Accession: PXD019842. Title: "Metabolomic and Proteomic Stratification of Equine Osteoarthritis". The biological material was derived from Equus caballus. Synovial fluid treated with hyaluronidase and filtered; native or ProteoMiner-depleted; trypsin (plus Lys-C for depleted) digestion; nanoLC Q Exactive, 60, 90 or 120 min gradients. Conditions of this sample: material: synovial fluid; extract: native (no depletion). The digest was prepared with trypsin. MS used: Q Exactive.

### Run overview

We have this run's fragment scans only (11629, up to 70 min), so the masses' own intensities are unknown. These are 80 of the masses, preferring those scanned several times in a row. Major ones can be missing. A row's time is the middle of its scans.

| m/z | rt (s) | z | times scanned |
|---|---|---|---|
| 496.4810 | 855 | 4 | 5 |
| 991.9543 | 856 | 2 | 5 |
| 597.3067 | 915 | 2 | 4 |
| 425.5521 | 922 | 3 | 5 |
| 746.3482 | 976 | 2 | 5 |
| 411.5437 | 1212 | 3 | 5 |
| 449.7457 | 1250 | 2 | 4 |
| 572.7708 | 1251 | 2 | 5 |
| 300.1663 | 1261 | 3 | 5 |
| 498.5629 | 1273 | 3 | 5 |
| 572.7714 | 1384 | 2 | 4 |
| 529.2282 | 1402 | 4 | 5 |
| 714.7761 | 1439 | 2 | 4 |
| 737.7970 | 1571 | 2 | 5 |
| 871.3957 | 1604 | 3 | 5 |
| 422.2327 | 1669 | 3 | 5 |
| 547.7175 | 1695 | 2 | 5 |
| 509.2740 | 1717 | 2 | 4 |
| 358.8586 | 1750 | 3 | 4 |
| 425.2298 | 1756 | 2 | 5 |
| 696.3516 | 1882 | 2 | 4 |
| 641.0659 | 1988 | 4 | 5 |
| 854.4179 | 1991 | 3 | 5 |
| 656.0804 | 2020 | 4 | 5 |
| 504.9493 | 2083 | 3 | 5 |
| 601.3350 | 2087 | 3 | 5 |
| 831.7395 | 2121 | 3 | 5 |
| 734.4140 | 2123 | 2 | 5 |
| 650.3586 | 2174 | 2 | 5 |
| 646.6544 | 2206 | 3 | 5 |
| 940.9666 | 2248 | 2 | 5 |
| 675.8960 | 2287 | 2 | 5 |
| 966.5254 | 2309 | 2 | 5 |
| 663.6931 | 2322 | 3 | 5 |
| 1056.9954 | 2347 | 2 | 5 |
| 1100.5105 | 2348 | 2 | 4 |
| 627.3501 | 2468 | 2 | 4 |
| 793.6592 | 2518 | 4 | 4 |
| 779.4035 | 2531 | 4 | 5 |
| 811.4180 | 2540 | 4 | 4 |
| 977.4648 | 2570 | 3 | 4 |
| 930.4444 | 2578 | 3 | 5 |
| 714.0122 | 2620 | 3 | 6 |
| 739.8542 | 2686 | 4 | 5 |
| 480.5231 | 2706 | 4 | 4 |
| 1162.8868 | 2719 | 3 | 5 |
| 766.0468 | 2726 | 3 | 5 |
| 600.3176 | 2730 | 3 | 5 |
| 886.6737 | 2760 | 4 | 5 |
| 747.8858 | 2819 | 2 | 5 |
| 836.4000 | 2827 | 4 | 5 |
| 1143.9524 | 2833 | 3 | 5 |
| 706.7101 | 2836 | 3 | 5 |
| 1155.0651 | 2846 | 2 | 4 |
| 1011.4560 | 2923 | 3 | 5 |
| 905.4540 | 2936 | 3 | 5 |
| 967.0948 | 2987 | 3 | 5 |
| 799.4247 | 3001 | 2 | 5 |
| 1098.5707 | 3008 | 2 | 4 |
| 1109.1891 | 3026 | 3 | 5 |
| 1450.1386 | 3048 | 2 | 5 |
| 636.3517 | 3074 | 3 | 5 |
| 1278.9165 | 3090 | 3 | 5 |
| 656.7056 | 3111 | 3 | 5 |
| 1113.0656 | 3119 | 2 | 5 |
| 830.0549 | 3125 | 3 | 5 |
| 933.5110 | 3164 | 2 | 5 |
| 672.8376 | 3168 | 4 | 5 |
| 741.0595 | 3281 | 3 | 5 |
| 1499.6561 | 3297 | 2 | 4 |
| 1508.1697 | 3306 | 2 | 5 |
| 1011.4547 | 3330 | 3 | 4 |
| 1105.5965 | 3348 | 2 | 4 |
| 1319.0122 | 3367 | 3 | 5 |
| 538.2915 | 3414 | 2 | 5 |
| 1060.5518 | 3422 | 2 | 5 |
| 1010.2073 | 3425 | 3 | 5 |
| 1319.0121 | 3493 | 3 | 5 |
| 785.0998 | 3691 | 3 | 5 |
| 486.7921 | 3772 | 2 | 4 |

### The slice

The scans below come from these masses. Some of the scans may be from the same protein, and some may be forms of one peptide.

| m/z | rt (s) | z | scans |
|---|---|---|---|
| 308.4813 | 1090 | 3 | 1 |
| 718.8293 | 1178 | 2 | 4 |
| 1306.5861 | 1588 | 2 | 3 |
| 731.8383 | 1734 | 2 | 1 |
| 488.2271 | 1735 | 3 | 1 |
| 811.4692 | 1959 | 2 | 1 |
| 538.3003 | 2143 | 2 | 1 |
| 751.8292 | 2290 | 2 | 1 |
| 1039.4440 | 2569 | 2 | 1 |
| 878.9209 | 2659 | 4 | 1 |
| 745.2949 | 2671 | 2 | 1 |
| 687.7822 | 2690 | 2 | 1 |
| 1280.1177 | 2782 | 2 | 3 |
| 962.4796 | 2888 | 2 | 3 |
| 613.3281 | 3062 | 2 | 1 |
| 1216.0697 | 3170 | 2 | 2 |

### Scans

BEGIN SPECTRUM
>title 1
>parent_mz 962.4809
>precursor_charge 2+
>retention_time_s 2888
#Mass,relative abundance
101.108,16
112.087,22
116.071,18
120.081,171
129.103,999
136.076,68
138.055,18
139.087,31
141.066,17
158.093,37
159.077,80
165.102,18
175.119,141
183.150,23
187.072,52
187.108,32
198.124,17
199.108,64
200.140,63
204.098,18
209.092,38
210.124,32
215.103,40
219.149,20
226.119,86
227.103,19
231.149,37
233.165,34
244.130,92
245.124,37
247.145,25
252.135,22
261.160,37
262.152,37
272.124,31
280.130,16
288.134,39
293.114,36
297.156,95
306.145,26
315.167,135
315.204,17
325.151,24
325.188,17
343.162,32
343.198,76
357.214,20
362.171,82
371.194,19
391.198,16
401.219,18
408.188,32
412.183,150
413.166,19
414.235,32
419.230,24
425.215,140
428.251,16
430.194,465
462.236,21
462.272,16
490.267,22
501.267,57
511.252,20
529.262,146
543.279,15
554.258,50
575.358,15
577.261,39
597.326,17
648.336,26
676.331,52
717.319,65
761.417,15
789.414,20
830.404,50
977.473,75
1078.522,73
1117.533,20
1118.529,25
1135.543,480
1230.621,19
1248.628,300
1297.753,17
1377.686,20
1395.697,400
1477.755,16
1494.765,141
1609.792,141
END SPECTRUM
Assignments: y1 +R 175.119 | y2 +S 262.152 | y3 +Y 425.215 | y4 +E 554.258 | y5 +Y 717.319 | y6 +L 830.404 | y7 +F 977.473 | y8 +T 1078.522 | y9 +G 1135.543 | y10 +L 1248.628 | y11 +F 1395.697 | y12 +V 1494.765 | y13 +D 1609.792 | b2 +DA 187.072 | b3 +K 315.167 | b4 +D 430.194 | b5 +V 529.262 | b6 +F 676.331 | b7 +L 789.414 | y1-17 158.093 | y2-17 245.124 | y3-17 408.188 | y9-18 1117.533 | y10-18 1230.621 | y11-18 1377.686 | b3-18 297.156 | b4-18 412.183 | b4-17 413.166 | b5-18 511.252 | a2 159.077 | a5 501.267 | a6 648.336 | a7 761.417 | DV-28 internal 187.108 | AK internal 200.140 | DV internal 215.103 | VF-28 internal 219.149 | FL-28 internal 233.165 | KD internal 244.130 | VF internal 247.145 | FL internal 261.160 | GTF-18 internal 288.134 | YE internal 293.114 | GTF internal 306.145 | KDV internal 343.198 | DVF internal 362.171 | AKDV internal 414.235 | FLGT internal 419.230 | KDVF internal 490.267 | immonium K 101.108 | immonium R-17 112.087 | immonium F 120.081 | immonium Y 136.076 | y9-18 isotope 1118.529
Match: DAKDVFLGTFLYEYSR
Assignment confidence: secure

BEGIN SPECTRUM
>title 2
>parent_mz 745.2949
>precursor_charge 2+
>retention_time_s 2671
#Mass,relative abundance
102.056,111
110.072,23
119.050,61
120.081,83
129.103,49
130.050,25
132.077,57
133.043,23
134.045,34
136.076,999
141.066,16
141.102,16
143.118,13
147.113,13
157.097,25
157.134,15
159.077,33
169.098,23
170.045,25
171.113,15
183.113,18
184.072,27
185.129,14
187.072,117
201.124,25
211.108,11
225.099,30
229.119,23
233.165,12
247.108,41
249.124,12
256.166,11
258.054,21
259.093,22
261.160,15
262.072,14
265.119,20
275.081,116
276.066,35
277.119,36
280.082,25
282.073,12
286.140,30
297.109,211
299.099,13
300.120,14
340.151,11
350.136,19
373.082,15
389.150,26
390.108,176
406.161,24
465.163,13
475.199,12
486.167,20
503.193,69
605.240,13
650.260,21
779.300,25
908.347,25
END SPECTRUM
Assignments: y1 +D 134.045 | y2 +Y 297.109 | b2 +NC(cam) 275.081 | b3 +D 390.108 | b4 +L 503.193 | b5 +F 650.260 | b6 +E 779.300 | b7 +E 908.347 | y4-18 465.163 | b2-17 258.054 | b3-17 373.082 | b4-17 486.167 | a4 475.199 | VG-28 internal 129.103 | VG internal 157.097 | GE-28 internal 159.077 | GE internal 187.072 | DL-28 internal 201.124 | DL internal 229.119 | LF-28 internal 233.165 | FE-28 internal 249.124 | EE internal 259.093 | LF internal 261.160 | C(cam)D internal 276.066 | FE internal 277.119 | EVG internal 286.140 | GEY internal 350.136 | C(cam)DL internal 389.150 | FEE internal 406.161 | immonium E 102.056 | immonium F 120.081 | immonium C(cam) 133.043 | immonium Y 136.076
Match: NC(cam)DLFEEVGEYD
Assignment confidence: secure

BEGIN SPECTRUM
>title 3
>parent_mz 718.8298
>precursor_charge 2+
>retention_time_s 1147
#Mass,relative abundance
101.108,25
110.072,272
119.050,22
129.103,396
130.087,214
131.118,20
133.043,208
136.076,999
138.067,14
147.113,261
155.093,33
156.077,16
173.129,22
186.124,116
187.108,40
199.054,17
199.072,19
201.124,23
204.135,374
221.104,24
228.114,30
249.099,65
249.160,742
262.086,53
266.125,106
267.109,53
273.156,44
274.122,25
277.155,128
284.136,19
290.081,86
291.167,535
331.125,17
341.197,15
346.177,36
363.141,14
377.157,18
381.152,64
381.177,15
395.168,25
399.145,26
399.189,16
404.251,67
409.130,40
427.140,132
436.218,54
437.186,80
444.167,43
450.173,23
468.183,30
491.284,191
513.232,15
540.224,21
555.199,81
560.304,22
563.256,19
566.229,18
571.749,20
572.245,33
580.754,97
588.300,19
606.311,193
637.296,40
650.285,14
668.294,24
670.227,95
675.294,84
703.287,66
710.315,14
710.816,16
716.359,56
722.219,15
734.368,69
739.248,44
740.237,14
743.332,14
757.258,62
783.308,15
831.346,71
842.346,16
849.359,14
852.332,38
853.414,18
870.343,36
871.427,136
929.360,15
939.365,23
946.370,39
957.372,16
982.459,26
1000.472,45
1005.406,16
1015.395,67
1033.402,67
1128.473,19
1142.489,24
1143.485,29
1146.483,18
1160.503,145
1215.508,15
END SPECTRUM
Assignments: y1 +K 147.113 | y2 +G 204.135 | y3 +S 291.167 | y4 +I 404.251 | y5 +S 491.284 | y6 +D 606.311 | y7 +Q 734.368 | y8 +H 871.427 | y8^2+ 436.218 | y9 +E 1000.472 | y10 +C(cam) 1160.503 | y10^2+ 580.754 | y11^2+ +I 637.296 | b2 +YI 277.155 | b3 +C(cam) 437.186 | b4 +E 566.229 | b5 +H 703.287 | b6 +Q 831.346 | b7 +D 946.370 | b8 +S 1033.402 | b9 +I 1146.483 | y1-18 129.103 | y1-17 130.087 | y2-18 186.124 | y2-17 187.108 | y3-18 273.156 | y6-18 588.300 | y7-18 716.359 | y8-18 853.414 | y9-18 982.459 | y10-18 1142.489 | y10-17 1143.485 | y10-18^2+ 571.749 | y10-17^2+ 572.245 | b8-18 1015.395 | b9-18 1128.473 | b10-18 1215.508 | a2 249.160 | a5 675.294 | a8 1005.406 | precursor-17^2+ 710.315 | SI-28 internal 173.129 | SI internal 201.124 | EH-18 internal 249.099 | C(cam)E-28 internal 262.086 | HQ internal 266.125 | EH internal 267.109 | IC(cam) internal 274.122 | C(cam)E internal 290.081 | QDS internal 331.125 | EHQ-18 internal 377.157 | HQD internal 381.152 | EHQ internal 395.168 | C(cam)EH-18 internal 409.130 | C(cam)EH internal 427.140 | HQDS internal 468.183 | IC(cam)EH internal 540.224 | C(cam)EHQ internal 555.199 | immonium K 101.108 | immonium H 110.072 | immonium C(cam) 133.043 | immonium Y 136.076 | precursor-17^2+ isotope 710.816
Match: YIC(cam)EHQDSISGK
Assignment confidence: secure

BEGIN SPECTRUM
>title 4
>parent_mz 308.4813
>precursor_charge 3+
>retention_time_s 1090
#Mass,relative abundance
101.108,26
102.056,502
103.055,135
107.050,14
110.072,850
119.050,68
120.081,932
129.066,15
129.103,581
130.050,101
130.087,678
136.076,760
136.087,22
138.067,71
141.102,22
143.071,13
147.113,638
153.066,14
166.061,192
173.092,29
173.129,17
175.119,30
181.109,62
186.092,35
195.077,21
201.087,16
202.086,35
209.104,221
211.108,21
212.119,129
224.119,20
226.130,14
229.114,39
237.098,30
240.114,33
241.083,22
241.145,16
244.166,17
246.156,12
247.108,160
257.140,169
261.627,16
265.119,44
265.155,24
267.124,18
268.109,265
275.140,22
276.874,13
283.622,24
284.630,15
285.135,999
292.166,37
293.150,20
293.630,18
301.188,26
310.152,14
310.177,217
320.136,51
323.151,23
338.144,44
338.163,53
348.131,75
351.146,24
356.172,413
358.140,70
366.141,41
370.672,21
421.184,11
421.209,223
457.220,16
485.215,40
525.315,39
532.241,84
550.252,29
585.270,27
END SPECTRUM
Assignments: y1 +K 147.113 | y2 +Y 310.177 | b2 +FH 285.135 | b2^2+ 143.071 | b3 +A 356.172 | b4 +E 485.215 | y1-18 129.103 | y1-17 130.087 | y2-18 292.166 | y2-17 293.150 | y3-18 421.209 | y3-18^2+ 211.108 | y4-18 550.252 | b2-18 267.124 | b3-18 338.163 | a2 257.140 | a4 457.220 | AE-28 internal 173.092 | HA-28 internal 181.109 | AE internal 201.087 | HA internal 209.104 | HAE-18 internal 320.136 | HAE internal 338.144 | immonium K 101.108 | immonium E 102.056 | immonium H 110.072 | immonium F 120.081 | immonium Y 136.076
Match: FHAEEYK
Assignment confidence: probable

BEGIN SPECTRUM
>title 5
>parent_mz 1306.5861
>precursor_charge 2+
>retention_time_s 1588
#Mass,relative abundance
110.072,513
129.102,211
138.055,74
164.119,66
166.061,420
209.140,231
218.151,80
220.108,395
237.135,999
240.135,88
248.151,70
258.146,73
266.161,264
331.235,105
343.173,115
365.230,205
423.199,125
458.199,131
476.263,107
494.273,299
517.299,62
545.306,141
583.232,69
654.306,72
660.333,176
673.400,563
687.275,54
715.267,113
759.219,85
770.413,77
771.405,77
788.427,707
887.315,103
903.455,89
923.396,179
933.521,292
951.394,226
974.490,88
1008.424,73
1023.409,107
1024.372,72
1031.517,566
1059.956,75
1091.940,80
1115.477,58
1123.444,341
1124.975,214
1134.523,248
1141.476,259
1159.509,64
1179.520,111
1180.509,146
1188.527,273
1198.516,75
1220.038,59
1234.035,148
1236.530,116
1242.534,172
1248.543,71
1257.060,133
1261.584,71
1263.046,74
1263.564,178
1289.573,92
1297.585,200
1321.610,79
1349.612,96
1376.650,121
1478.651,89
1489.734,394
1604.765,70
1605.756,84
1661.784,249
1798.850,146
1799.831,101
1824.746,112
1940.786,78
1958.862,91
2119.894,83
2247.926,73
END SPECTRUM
Assignments: y2 +AK 218.151 | y3 +L 331.235 | y5 +AD 517.299 | y6 +R 673.400 | y7 +D 788.427 | y8 +D 903.455 | y9 +A 974.490 | y10 +C(cam) 1134.523 | y11 +E 1263.564 | y12 +L 1376.650 | y13 +L 1489.734 | y14 +D 1604.765 | y15 +G 1661.784 | y16 +H 1798.850 | y17 +C(cam) 1958.862 | y18^2+ +C(cam) 1059.956 | y20^2+ +KE 1188.527 | y21^2+ +H 1257.060 | b2 +VH 237.135 | b3 +K 365.230 | b4 +E 494.273 | b5 +C(cam) 654.306 | b7 +C(cam)H 951.394 | b8 +G 1008.424 | b9 +D 1123.444 | b10 +L 1236.530 | b11 +L 1349.612 | b12 +E 1478.651 | b15 +C(cam)AD 1824.746 | b19^2+ 1141.476 | y1-18 129.102 | y7-18 770.413 | y7-17 771.405 | y19-18^2+ 1115.477 | y20-18^2+ 1179.520 | y21-17^2+ 1248.543 | b4-18 476.263 | a2 209.140 | a7 923.396 | a11 1321.610 | precursor-18^2+ 1297.585 | KE-18 internal 240.135 | KE internal 258.146 | HK internal 266.161 | DRA internal 343.173 | HGDL internal 423.199 | ADDR internal 458.199 | immonium H 110.072 | y14 isotope 1605.756
Match: VHKEC(cam)C(cam)HGDLLEC(cam)ADDRADLAK
Assignment confidence: secure

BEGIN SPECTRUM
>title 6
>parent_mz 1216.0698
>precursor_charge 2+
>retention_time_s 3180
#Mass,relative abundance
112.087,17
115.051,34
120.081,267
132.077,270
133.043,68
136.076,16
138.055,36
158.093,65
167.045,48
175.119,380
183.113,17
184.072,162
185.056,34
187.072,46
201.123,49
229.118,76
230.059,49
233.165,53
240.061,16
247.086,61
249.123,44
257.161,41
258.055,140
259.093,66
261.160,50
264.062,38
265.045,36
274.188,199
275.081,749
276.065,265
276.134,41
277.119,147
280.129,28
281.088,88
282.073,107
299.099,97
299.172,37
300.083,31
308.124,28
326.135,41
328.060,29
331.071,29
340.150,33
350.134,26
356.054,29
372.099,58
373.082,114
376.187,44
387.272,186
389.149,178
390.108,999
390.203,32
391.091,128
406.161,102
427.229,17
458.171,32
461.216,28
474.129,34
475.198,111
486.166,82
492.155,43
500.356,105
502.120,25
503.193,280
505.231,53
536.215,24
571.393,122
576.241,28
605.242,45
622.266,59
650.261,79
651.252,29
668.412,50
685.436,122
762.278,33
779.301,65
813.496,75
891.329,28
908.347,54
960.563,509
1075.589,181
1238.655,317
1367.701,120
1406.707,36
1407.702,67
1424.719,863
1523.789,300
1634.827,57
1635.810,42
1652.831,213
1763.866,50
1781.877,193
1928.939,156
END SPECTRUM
Relative to scan 2, this peptide measures about 941.55 Da heavier. Recurring here: scan 2's b2, b3, b4, b5, b6 and b7. Shifted by that mass: scan 2's y1 to 1075.589 (y9 here), y2 to 1238.655 (y10 here).
Assignments: y1 +R 175.119 | y2 +V 274.188 | y3 +I 387.272 | y4 +L 500.356 | y5 +A 571.393 | y6 +N 685.436 | y7 +Q 813.496 | y8 +F 960.563 | y9 +D 1075.589 | y10 +Y 1238.655 | y11 +E 1367.701 | y12 +G 1424.719 | y13 +V 1523.789 | y14 +E 1652.831 | y15 +E 1781.877 | y16 +F 1928.939 | b2 +NC(cam) 275.081 | b3 +D 390.108 | b4 +L 503.193 | b5 +F 650.261 | b6 +E 779.301 | b7 +E 908.347 | y1-17 158.093 | y2-17 257.161 | y6-17 668.412 | y12-18 1406.707 | y12-17 1407.702 | y14-18 1634.827 | y14-17 1635.810 | y15-18 1763.866 | b2-17 258.055 | b3-18 372.099 | b3-17 373.082 | b4-17 486.166 | b6-17 762.278 | b7-17 891.329 | a2 247.086 | a4 475.198 | a5 622.266 | GE internal 187.072 | DL-28 internal 201.123 | DL internal 229.118 | LF-28 internal 233.165 | FE-28 internal 249.123 | EE internal 259.093 | LF internal 261.160 | C(cam)D internal 276.065 | FQ internal 276.134 | FE internal 277.119 | NAL internal 299.172 | GEY internal 350.134 | DLF internal 376.187 | C(cam)DL internal 389.149 | LFE internal 390.203 | FEE internal 406.161 | QNAL internal 427.229 | FQNA internal 461.216 | DLFE internal 505.231 | C(cam)DLF internal 536.215 | immonium R-17 112.087 | immonium F 120.081 | immonium C(cam) 133.043 | immonium Y 136.076
Match: NC(cam)DLFEEVGEYDFQNALIVR
Assignment confidence: secure

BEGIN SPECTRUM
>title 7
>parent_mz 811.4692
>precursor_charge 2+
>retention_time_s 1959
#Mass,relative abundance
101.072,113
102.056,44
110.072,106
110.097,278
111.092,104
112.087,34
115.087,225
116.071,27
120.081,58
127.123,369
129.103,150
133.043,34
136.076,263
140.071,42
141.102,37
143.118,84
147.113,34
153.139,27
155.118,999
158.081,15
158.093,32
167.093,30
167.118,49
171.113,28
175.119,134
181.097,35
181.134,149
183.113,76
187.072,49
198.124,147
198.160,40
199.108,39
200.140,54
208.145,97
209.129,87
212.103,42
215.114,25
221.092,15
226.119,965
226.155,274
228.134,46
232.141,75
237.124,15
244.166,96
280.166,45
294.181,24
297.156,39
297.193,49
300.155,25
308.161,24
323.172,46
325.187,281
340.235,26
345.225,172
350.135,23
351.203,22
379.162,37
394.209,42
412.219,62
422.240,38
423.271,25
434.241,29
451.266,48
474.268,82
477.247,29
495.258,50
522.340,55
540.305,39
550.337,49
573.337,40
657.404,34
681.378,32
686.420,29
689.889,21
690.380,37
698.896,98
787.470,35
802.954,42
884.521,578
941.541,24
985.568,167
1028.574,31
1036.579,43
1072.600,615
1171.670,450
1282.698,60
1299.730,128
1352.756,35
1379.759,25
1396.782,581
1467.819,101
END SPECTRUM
Assignments: y1 +R 175.119 | y2 +G 232.141 | y3 +I 345.225 | y4 +E 474.268 | y5 +V 573.337 | y6 +L 686.420 | y7 +T 787.470 | y8 +P 884.521 | y9 +T 985.568 | y10 +S 1072.600 | y11 +V 1171.670 | y12 +Q 1299.730 | y13 +P 1396.782 | y13^2+ 698.896 | y14 +A 1467.819 | b1 +(+26)-K 155.118 | b2 +A 226.155 | b4 +PQ 451.266 | b5 +V 550.337 | y1-17 158.093 | y2-17 215.114 | y12-17 1282.698 | y13-17 1379.759 | y13-18^2+ 689.889 | y13-17^2+ 690.380 | b2-18 208.145 | b2-17 209.129 | b4-17 434.241 | a1 127.123 | a2 198.160 | a4 423.271 | a5 522.340 | precursor-17^2+ 802.954 | IG-28 internal 143.118 | IG internal 171.113 | TP-18 internal 181.097 | PQ-28 internal 198.124 | TP internal 199.108 | QV-28 internal 200.140 | PQ internal 226.119 | QV internal 228.134 | APQ internal 297.156 | TPT internal 300.155 | PQV internal 325.187 | PQVS internal 412.219 | PTLVE internal 540.305 | immonium Q 101.072 | immonium E 102.056 | immonium R-17 112.087
Match: (+26)-KAPQVSTPTLVEIGR
Assignment confidence: probable

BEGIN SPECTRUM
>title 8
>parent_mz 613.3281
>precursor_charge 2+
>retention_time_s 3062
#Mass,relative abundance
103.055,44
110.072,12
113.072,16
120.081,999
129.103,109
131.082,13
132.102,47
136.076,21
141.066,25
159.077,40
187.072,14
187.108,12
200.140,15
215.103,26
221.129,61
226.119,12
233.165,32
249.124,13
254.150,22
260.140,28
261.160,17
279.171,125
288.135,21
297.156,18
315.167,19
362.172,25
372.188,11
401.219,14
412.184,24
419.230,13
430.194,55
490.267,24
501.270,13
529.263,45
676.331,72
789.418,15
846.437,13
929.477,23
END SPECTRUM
Against scan 1, the neutral mass is about 698.31 Da lighter. Shared peaks include scan 1's b2, b3, b4, b5, b6 and b7. Shifted by that mass: scan 1's y6 to 132.102 (y1 here), y7 to 279.171 (y2 here).
Assignments: y1 +L 132.102 | y2 +F 279.171 | b2 +DA 187.072 | b3 +K 315.167 | b4 +D 430.194 | b5 +V 529.263 | b6 +F 676.331 | b7 +L 789.418 | b8 +G 846.437 | y2-18 261.160 | y4-18 419.230 | b3-18 297.156 | b4-18 412.184 | b9-18 929.477 | a2 159.077 | a5 501.270 | DV-28 internal 187.108 | AK internal 200.140 | DV internal 215.103 | TF-28 internal 221.129 | TF internal 249.124 | DVF internal 362.172 | KDVF internal 490.267 | immonium F 120.081
Match: DAKDVFLGTFL
Assignment confidence: secure

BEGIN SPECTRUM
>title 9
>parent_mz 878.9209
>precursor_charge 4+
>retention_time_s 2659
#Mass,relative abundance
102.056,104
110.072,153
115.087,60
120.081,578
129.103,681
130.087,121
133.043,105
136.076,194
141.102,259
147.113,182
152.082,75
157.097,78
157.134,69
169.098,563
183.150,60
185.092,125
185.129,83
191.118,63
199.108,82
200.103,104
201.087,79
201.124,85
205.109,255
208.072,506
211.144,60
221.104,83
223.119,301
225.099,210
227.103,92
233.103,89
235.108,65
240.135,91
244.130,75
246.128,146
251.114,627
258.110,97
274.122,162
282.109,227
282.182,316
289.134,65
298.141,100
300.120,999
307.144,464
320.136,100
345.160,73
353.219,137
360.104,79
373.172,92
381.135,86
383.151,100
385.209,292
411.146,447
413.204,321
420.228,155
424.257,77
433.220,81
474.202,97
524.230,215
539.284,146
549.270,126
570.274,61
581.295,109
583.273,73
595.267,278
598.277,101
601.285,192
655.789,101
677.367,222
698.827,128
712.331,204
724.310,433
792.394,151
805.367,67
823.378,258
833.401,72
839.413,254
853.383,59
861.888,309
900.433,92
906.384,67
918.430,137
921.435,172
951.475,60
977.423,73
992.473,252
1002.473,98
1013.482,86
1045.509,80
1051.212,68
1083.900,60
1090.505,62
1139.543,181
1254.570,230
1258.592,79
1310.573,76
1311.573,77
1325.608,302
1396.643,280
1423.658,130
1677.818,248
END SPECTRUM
Assignments: y1 +K 147.113 | y2 +C(cam) 307.144 | y3 +I 420.228 | y4 +E 549.270 | y5 +K 677.367 | y6 +D 792.394 | y7 +E 921.435 | y8 +A 992.473 | y9 +F 1139.543 | y9^2+ 570.274 | y10 +D 1254.570 | y11 +A 1325.608 | y12 +A 1396.643 | y12^2+ 698.827 | y15 +PAL 1677.818 | y15^2+ 839.413 | y19^2+ 1045.509 | b2 +(+26)-SH 251.114 | b3 +C(cam) 411.146 | b4 +I 524.230 | b5 +A 595.267 | b6 +E 724.310 | b7 +V 823.378 | b8 +K 951.475 | b10^2+ +ED 598.277 | b11 +D 1310.573 | b11^2+ 655.789 | b12 +L 1423.658 | b12^2+ 712.331 | b15^2+ +PSD 861.888 | b16^2+ +L 918.430 | b18^2+ +PA 1002.473 | y1-18 129.103 | y1-17 130.087 | b2-18 233.103 | b5-18^2+ 289.134 | b7-18 805.367 | a2 223.119 | a3 383.151 | PA-28 internal 141.102 | PS-28 internal 157.097 | IA-28 internal 157.134 | PA internal 169.098 | LP-28 internal 183.150 | PS internal 185.092 | IA internal 185.129 | AE internal 201.087 | LP internal 211.144 | DK internal 244.130 | C(cam)I-28 internal 246.128 | AAD internal 258.110 | C(cam)I internal 274.122 | PSD-18 internal 282.109 | LPA internal 282.182 | PSD internal 300.120 | C(cam)IA internal 345.160 | PALA internal 353.219 | EDD internal 360.104 | KED internal 373.172 | DLPS internal 413.204 | PALAA internal 424.257 | C(cam)IAE internal 474.202 | PALAAD internal 539.284 | PSDLPA internal 581.295 | immonium E 102.056 | immonium H 110.072 | immonium F 120.081 | immonium C(cam) 133.043 | b11 isotope 1311.573
Match: (+26)-SHC(cam)IAEVKEDDLPSDLPALAADFAEDKEIC(cam)K
Assignment confidence: probable

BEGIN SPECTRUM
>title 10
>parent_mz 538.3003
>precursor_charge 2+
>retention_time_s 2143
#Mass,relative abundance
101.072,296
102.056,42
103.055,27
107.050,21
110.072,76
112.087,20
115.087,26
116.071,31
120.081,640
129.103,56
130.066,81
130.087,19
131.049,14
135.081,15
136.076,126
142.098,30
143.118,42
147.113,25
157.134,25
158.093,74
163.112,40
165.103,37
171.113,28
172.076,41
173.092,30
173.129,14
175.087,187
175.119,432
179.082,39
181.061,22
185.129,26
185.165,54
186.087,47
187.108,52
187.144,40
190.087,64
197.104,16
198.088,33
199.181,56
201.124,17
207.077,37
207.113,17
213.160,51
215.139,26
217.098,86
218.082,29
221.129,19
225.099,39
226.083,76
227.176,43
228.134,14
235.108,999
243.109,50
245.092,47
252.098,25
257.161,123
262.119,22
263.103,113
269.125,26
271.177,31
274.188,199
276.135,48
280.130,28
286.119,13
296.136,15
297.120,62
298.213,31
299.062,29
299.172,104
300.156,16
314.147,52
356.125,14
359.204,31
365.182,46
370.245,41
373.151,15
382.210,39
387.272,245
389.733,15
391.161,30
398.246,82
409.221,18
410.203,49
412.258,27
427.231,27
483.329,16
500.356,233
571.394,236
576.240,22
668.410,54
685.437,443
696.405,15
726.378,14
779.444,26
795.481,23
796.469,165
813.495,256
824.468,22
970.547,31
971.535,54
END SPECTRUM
Relative to scan 6, the neutral mass is about 1355.54 Da lighter. Recurring here: scan 6's y1, y2, y3, y4, y5, y6 and y7.
Assignments: y1 +R 175.119 | y2 +V 274.188 | y3 +I 387.272 | y4 +L 500.356 | y5 +A 571.394 | y6 +N 685.437 | y7 +Q 813.495 | b2 +DF 263.103 | b3 +Q 391.161 | b5 +NA 576.240 | y1-17 158.093 | y2-17 257.161 | y3-17 370.245 | y4-17 483.329 | y6-17 668.410 | y7-17 796.469 | b2-18 245.092 | b3-18 373.151 | a2 235.108 | AL-28 internal 157.134 | AL internal 185.129 | IV-28 internal 185.165 | NA internal 186.087 | LI-28 internal 199.181 | IV internal 213.160 | LI internal 227.176 | QN internal 243.109 | FQ internal 276.135 | ALI internal 298.213 | NAL internal 299.172 | QNA internal 314.147 | NALI internal 412.258 | QNAL internal 427.231 | immonium Q 101.072 | immonium R-17 112.087 | immonium F 120.081
Match: DFQNALIVR
Assignment confidence: secure

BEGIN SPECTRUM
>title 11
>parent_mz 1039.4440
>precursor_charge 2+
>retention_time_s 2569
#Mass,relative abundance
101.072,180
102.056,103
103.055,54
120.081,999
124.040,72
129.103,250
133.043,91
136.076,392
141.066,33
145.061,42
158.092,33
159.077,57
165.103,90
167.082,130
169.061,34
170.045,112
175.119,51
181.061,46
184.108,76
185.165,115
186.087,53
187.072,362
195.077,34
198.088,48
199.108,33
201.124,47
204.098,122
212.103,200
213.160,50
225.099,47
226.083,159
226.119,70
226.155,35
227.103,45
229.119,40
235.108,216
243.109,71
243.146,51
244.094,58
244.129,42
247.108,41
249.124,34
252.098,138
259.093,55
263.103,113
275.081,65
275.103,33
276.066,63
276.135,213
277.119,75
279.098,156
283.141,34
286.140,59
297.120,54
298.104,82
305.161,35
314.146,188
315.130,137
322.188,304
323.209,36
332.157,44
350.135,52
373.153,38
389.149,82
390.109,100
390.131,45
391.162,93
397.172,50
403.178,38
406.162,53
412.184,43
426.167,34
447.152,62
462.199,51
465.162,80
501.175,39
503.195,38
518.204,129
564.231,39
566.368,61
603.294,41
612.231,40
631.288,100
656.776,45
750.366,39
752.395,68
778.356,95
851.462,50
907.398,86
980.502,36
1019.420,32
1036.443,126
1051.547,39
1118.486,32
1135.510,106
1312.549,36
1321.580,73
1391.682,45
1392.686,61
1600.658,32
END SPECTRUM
Assignments: y2 +NA 204.098 | y3 +Q 332.157 | b2 +KN 243.146 | b3 +C(cam) 403.178 | b4 +D 518.204 | b5 +L 631.288 | b6 +F 778.356 | b7 +E 907.398 | b8 +E 1036.443 | b9 +V 1135.510 | b11 +GE 1321.580 | y2-18 186.087 | y2-17 187.072 | y3-18 314.146 | y3-17 315.130 | y4-17 462.199 | b2-17 226.119 | b4-17 501.175 | b8-17 1019.420 | b9-17 1118.486 | a5 603.294 | a6 750.366 | EVG internal 286.140 | GEY internal 350.135 | C(cam)DL internal 389.149 | NC(cam)D internal 390.109 | DFQ internal 391.162 | FEE internal 406.162 | YDF internal 426.167 | GEYD internal 465.162 | NC(cam)DL internal 503.195 | immonium Q 101.072 | immonium E 102.056 | immonium F 120.081 | immonium C(cam) 133.043 | immonium Y 136.076
Match: KNC(cam)DLFEEVGEYDFQNA
Assignment confidence: secure

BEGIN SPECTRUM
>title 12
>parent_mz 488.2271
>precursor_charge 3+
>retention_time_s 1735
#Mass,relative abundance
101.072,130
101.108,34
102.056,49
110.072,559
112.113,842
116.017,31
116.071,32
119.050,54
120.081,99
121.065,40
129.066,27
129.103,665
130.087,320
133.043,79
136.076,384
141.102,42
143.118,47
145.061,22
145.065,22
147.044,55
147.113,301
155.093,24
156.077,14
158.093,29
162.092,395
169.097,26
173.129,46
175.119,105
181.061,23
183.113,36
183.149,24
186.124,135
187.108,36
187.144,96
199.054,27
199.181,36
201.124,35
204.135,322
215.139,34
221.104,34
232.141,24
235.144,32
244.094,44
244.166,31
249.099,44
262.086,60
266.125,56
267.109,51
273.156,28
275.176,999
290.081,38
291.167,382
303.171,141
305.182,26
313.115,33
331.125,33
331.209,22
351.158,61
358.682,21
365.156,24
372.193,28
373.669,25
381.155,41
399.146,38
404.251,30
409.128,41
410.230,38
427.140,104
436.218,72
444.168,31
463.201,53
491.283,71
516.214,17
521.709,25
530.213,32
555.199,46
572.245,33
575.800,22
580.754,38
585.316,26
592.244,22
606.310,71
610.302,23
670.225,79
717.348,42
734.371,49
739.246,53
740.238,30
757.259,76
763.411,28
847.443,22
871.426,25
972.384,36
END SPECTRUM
Relative to scan 3, the neutral mass is about 26.01 Da heavier. Recurring here: that scan's y3, y4, y5, y6, y7, y8, y8^2+ and y10^2+. Moved by the same mass: that scan's b2 to 303.171, b3 to 463.201, b4 to 592.244, b7 to 972.384.
Assignments: y1 +K 147.113 | y2 +G 204.135 | y3 +S 291.167 | y4 +I 404.251 | y5 +S 491.283 | y6 +D 606.310 | y7 +Q 734.371 | y8 +H 871.426 | y8^2+ 436.218 | y10^2+ +C(cam)E 580.754 | b2 +(+26)-YI 303.171 | b3 +C(cam) 463.201 | b4 +E 592.244 | b5^2+ +H 365.156 | b7 +QD 972.384 | b8^2+ +S 530.213 | y1-18 129.103 | y1-17 130.087 | y2-18 186.124 | y2-17 187.108 | y3-18 273.156 | y7-17 717.348 | y7-18^2+ 358.682 | y10-17^2+ 572.245 | a1 162.092 | a2 275.176 | SG internal 145.061 | SI-28 internal 173.129 | SI-18 internal 183.113 | SI internal 201.124 | QD internal 244.094 | EH-18 internal 249.099 | C(cam)E-28 internal 262.086 | HQ internal 266.125 | EH internal 267.109 | C(cam)E internal 290.081 | QDS-18 internal 313.115 | QDS internal 331.125 | HQD internal 381.155 | C(cam)EH-18 internal 409.128 | C(cam)EH internal 427.140 | C(cam)EHQ internal 555.199 | immonium Q 101.072 | immonium K 101.108 | immonium E 102.056 | immonium H 110.072 | immonium C(cam) 133.043 | immonium Y 136.076
Match: (+26)-YIC(cam)EHQDSISGK
Assignment confidence: probable

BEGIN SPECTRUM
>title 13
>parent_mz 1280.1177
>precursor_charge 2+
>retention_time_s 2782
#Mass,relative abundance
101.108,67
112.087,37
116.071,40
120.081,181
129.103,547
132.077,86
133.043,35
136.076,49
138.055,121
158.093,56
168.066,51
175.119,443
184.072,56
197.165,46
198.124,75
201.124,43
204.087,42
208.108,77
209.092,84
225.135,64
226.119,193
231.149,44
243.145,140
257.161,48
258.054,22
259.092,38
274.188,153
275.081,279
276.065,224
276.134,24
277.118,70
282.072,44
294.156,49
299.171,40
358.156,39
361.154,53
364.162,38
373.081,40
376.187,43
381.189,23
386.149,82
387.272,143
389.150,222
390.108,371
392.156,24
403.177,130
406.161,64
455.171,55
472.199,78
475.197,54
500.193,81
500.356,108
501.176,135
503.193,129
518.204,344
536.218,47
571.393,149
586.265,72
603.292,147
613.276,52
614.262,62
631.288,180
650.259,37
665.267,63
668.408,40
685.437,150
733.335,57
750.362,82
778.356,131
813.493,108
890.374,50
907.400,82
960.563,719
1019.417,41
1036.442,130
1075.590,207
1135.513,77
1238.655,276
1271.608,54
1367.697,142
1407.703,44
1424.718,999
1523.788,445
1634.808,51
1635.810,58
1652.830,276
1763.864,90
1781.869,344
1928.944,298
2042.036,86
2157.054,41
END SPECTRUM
Compared with scan 6, the neutral mass is about 128.10 Da heavier. Recurring here: that scan's y9, y10, y11, y12, y13, y14, y15 and y16. Moved by the same mass: that scan's b2 to 403.177 (b3 here), b3 to 518.204 (b4 here), b4 to 631.288 (b5 here), b5 to 778.356 (b6 here), b6 to 907.400 (b7 here).
Assignments: y1 +R 175.119 | y2 +V 274.188 | y3 +I 387.272 | y4 +L 500.356 | y5 +A 571.393 | y6 +N 685.437 | y7 +Q 813.493 | y8 +F 960.563 | y9 +D 1075.590 | y10 +Y 1238.655 | y11 +E 1367.697 | y12 +G 1424.718 | y13 +V 1523.788 | y14 +E 1652.830 | y15 +E 1781.869 | y16 +F 1928.944 | y17 +L 2042.036 | y18 +D 2157.054 | b2 +KN 243.145 | b3 +C(cam) 403.177 | b4 +D 518.204 | b5 +L 631.288 | b6 +F 778.356 | b7 +E 907.400 | b8 +E 1036.442 | b9 +V 1135.513 | y1-17 158.093 | y2-17 257.161 | y6-17 668.408 | y12-17 1407.703 | y14-18 1634.808 | y14-17 1635.810 | y15-18 1763.864 | b2-18 225.135 | b2-17 226.119 | b3-17 386.149 | b4-18 500.193 | b4-17 501.176 | b5-18 613.276 | b5-17 614.262 | b7-17 890.374 | b8-17 1019.417 | a1 101.108 | a5 603.292 | a6 750.362 | precursor-17^2+ 1271.608 | EE internal 259.092 | NC(cam) internal 275.081 | C(cam)D internal 276.065 | FQ internal 276.134 | FE internal 277.118 | NAL internal 299.171 | DLF internal 376.187 | C(cam)DL internal 389.150 | NC(cam)D internal 390.108 | FEE internal 406.161 | NC(cam)DL internal 503.193 | C(cam)DLF internal 536.218 | immonium R-17 112.087 | immonium F 120.081 | immonium C(cam) 133.043 | immonium Y 136.076
Match: KNC(cam)DLFEEVGEYDFQNALIVR
Assignment confidence: secure

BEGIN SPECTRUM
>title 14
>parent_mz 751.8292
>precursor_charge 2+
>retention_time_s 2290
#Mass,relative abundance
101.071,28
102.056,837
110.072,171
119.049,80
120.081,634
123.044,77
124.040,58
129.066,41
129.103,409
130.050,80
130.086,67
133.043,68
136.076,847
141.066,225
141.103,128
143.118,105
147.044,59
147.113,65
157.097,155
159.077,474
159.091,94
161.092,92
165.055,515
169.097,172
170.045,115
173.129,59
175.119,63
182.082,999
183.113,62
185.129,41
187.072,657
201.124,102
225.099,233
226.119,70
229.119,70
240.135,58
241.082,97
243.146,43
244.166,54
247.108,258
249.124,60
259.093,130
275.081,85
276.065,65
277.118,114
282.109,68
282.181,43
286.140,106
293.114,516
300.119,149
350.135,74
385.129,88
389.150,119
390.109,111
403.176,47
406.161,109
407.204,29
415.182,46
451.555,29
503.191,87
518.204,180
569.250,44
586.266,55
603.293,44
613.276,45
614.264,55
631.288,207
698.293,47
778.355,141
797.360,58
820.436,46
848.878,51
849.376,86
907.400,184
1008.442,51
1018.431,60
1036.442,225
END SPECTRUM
Compared with scan 11, the neutral mass is about 575.23 Da lighter. The peaks in common include scan 11's b2, b3, b4, b5, b6, b7 and b8.
Assignments: y1 +Y 182.082 | b2 +KN 243.146 | b3 +C(cam) 403.176 | b4 +D 518.204 | b5 +L 631.288 | b6 +F 778.355 | b7 +E 907.400 | b8 +E 1036.442 | y2-18 293.114 | y3-18 350.135 | b2-17 226.119 | b5-18 613.276 | b5-17 614.264 | b8-18 1018.431 | a5 603.293 | a8 1008.442 | EVG internal 286.140 | C(cam)DL internal 389.150 | NC(cam)D internal 390.109 | FEE internal 406.161 | EEVG internal 415.182 | NC(cam)DL internal 503.191 | immonium E 102.056 | immonium F 120.081 | immonium C(cam) 133.043 | immonium Y 136.076
Match: KNC(cam)DLFEEVGEY
Assignment confidence: secure

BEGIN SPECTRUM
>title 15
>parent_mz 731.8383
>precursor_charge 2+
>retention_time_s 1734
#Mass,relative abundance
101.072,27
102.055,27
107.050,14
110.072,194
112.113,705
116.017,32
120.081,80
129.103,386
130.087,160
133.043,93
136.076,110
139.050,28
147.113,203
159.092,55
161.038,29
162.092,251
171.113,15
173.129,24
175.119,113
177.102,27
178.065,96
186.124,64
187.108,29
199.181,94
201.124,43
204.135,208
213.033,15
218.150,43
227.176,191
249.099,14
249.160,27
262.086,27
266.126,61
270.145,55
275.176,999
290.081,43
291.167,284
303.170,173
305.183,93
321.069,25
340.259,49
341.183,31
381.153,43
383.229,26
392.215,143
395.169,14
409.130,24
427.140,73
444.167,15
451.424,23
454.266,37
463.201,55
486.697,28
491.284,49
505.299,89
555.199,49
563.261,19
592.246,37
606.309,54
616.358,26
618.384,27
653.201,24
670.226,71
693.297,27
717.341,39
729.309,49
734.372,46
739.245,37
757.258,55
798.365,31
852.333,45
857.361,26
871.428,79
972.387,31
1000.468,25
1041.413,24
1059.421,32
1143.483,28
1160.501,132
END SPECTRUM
Same neutral mass as scan 12, at another charge and at about the same time. Shared peaks include that scan's b7, y1, y2, y3, y5, y6, y7 and y8.
Assignments: y1 +K 147.113 | y2 +G 204.135 | y3 +S 291.167 | y5 +SI 491.284 | y6 +D 606.309 | y7 +Q 734.372 | y8 +H 871.428 | y9 +E 1000.468 | y10 +C(cam) 1160.501 | b2 +(+26)-YI 303.170 | b3 +C(cam) 463.201 | b4 +E 592.246 | b5 +H 729.309 | b6 +Q 857.361 | b7 +D 972.387 | b7^2+ 486.697 | b8 +S 1059.421 | y1-18 129.103 | y1-17 130.087 | y2-18 186.124 | y2-17 187.108 | y7-17 717.341 | y10-17 1143.483 | b8-18 1041.413 | a1 162.092 | a2 275.176 | SI-28 internal 173.129 | SI internal 201.124 | C(cam)E-28 internal 262.086 | HQ internal 266.126 | C(cam)E internal 290.081 | HQD internal 381.153 | EHQ internal 395.169 | C(cam)EH-18 internal 409.130 | C(cam)EH internal 427.140 | C(cam)EHQ internal 555.199 | immonium Q 101.072 | immonium E 102.055 | immonium H 110.072 | immonium C(cam) 133.043 | immonium Y 136.076
Match: (+26)-YIC(cam)EHQDSISGK
Assignment confidence: probable

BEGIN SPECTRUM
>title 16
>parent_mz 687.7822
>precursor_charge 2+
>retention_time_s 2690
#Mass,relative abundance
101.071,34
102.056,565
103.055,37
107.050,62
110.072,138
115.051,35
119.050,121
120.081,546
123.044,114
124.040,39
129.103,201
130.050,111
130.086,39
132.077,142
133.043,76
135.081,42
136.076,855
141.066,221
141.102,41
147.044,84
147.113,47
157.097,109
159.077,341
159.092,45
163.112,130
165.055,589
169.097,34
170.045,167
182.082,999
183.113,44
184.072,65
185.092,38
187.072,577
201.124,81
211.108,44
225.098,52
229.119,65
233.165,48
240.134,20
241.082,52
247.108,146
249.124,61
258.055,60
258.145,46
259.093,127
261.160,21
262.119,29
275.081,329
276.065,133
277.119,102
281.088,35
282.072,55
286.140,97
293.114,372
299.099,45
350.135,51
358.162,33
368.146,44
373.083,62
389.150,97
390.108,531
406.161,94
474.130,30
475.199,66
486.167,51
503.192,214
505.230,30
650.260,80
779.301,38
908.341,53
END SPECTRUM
Relative to scan 2, the neutral mass is about 115.03 Da lighter. The peaks in common include scan 2's b2, b3, b4, b5, b6 and b7. Moved by the same mass: that scan's y2 to 182.082 (y1 here).
Assignments: y1 +Y 182.082 | y3 +GE 368.146 | b2 +NC(cam) 275.081 | b3 +D 390.108 | b4 +L 503.192 | b5 +F 650.260 | b6 +E 779.301 | b7 +E 908.341 | y2-18 293.114 | y3-18 350.135 | b2-17 258.055 | b3-17 373.083 | b4-17 486.167 | a4 475.199 | VG-28 internal 129.103 | VG internal 157.097 | GE-28 internal 159.077 | GE internal 187.072 | DL-28 internal 201.124 | DL internal 229.119 | LF-28 internal 233.165 | EE-18 internal 241.082 | FE-28 internal 249.124 | EE internal 259.093 | LF internal 261.160 | C(cam)D internal 276.065 | FE internal 277.119 | EVG internal 286.140 | EEV internal 358.162 | C(cam)DL internal 389.150 | FEE internal 406.161 | DLFE internal 505.230 | immonium E 102.056 | immonium F 120.081 | immonium C(cam) 133.043 | immonium Y 136.076
Match: NC(cam)DLFEEVGEY
Assignment confidence: secure

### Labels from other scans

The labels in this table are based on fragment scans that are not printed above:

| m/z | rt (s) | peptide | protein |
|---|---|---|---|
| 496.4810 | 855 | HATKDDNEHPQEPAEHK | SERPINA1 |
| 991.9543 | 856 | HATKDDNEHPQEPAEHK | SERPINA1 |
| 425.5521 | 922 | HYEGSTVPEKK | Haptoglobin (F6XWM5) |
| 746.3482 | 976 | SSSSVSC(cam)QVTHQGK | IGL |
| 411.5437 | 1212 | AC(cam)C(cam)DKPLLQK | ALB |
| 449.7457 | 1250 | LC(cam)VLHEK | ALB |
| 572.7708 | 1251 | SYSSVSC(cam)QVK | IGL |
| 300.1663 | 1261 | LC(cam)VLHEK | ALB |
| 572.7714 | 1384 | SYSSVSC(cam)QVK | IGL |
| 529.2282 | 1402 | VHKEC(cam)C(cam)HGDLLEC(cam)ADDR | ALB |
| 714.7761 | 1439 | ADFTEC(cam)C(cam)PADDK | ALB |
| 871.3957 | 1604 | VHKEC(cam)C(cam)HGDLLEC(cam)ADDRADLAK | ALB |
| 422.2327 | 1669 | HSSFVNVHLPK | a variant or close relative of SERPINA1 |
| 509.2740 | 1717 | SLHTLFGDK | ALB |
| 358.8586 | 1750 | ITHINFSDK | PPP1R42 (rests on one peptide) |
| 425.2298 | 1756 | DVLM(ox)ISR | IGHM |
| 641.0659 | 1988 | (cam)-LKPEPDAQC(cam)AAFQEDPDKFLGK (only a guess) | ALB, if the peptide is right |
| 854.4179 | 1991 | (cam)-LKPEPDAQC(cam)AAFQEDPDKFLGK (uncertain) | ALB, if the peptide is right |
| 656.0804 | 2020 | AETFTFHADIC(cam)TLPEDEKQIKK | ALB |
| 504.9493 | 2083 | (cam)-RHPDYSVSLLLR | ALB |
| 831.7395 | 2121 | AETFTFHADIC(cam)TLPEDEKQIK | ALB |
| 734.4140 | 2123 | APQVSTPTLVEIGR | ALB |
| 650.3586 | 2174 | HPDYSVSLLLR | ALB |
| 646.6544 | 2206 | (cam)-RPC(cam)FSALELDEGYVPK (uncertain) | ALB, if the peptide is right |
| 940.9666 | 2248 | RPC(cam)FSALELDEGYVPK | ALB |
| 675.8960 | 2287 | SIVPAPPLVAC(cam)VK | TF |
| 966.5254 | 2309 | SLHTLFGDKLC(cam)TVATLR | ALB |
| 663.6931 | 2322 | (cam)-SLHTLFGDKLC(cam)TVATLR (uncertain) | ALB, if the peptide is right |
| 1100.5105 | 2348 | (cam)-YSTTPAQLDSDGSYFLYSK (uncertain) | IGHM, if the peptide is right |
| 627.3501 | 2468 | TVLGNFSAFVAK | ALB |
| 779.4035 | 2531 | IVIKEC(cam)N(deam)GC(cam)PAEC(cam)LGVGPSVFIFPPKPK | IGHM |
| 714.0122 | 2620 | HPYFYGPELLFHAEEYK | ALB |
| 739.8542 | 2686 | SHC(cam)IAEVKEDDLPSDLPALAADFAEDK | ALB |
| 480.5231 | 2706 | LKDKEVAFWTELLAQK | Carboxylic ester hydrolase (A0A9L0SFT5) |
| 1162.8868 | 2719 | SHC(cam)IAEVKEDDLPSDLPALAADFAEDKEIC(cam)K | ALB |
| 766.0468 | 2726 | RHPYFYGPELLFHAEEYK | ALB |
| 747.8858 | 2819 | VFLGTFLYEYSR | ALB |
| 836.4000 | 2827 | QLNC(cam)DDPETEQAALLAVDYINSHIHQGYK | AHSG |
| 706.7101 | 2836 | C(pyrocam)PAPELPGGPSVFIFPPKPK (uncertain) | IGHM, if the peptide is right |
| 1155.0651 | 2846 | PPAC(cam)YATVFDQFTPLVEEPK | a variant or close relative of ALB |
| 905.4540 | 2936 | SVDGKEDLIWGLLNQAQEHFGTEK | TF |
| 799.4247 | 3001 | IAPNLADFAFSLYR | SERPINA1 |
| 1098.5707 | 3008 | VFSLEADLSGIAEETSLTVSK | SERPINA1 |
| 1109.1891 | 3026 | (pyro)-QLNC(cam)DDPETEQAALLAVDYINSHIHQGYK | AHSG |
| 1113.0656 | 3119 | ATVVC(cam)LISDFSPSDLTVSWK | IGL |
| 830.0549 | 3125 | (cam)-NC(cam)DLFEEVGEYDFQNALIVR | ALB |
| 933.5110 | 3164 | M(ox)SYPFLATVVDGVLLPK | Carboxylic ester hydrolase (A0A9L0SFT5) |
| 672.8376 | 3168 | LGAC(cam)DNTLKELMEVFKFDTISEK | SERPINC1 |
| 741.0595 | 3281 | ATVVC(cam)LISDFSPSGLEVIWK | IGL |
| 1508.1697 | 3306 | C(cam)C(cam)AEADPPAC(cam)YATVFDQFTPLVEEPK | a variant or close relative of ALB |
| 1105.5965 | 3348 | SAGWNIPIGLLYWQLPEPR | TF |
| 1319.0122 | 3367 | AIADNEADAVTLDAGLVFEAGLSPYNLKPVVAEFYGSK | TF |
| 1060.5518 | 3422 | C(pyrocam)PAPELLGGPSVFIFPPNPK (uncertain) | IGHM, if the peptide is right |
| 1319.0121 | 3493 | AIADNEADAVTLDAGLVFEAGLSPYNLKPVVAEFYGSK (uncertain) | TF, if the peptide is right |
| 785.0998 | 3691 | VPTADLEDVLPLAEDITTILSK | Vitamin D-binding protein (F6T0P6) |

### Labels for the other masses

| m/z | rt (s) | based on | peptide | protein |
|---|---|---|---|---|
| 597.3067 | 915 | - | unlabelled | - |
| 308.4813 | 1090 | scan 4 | FHAEEYK | ALB |
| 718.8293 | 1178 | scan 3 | YIC(cam)EHQDSISGK | ALB |
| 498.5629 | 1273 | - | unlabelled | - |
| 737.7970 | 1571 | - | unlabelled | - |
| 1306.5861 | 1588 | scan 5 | VHKEC(cam)C(cam)HGDLLEC(cam)ADDRADLAK | ALB |
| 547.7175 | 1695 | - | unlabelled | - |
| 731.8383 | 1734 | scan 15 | (+26)-YIC(cam)EHQDSISGK | ALB |
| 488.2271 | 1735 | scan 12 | (+26)-YIC(cam)EHQDSISGK | ALB |
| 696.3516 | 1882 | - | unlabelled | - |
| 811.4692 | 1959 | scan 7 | (+26)-KAPQVSTPTLVEIGR | ALB |
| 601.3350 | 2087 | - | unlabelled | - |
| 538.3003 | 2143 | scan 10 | DFQNALIVR | ALB |
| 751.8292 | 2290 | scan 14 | KNC(cam)DLFEEVGEY | ALB |
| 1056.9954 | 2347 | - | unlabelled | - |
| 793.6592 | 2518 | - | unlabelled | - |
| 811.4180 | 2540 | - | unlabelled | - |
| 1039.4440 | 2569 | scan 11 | KNC(cam)DLFEEVGEYDFQNA | ALB |
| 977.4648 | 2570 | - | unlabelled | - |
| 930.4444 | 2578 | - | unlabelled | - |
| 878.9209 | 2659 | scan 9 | (+26)-SHC(cam)IAEVKEDDLPSDLPALAADFAEDKEIC(cam)K | ALB |
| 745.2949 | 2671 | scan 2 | NC(cam)DLFEEVGEYD | ALB |
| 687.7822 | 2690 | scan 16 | NC(cam)DLFEEVGEY | ALB |
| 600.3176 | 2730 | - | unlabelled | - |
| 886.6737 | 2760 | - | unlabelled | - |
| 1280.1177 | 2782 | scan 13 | KNC(cam)DLFEEVGEYDFQNALIVR | ALB |
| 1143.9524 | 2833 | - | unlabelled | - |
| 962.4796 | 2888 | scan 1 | DAKDVFLGTFLYEYSR | ALB |
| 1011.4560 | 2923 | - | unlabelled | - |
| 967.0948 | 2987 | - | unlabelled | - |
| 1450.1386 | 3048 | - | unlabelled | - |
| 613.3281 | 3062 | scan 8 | DAKDVFLGTFL | ALB |
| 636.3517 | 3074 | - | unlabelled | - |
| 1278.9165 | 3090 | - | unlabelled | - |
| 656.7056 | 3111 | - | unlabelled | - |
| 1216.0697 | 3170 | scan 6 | NC(cam)DLFEEVGEYDFQNALIVR | ALB |
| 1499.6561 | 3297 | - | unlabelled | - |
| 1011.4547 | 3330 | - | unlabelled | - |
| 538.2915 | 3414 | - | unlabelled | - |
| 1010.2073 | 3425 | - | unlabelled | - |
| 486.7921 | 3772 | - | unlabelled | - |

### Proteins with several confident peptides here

- Scans 1, 2, 3, 4, 5, 6, 7, 8, 9, 10, 11, 12, 13, 14, 15 and 16: 14 peptides of Albumin (ALB, P35747). These scans cover residues 179-185, 264-297, 310-340, 344-359, 413-433 and 437-451 of its 607 residues.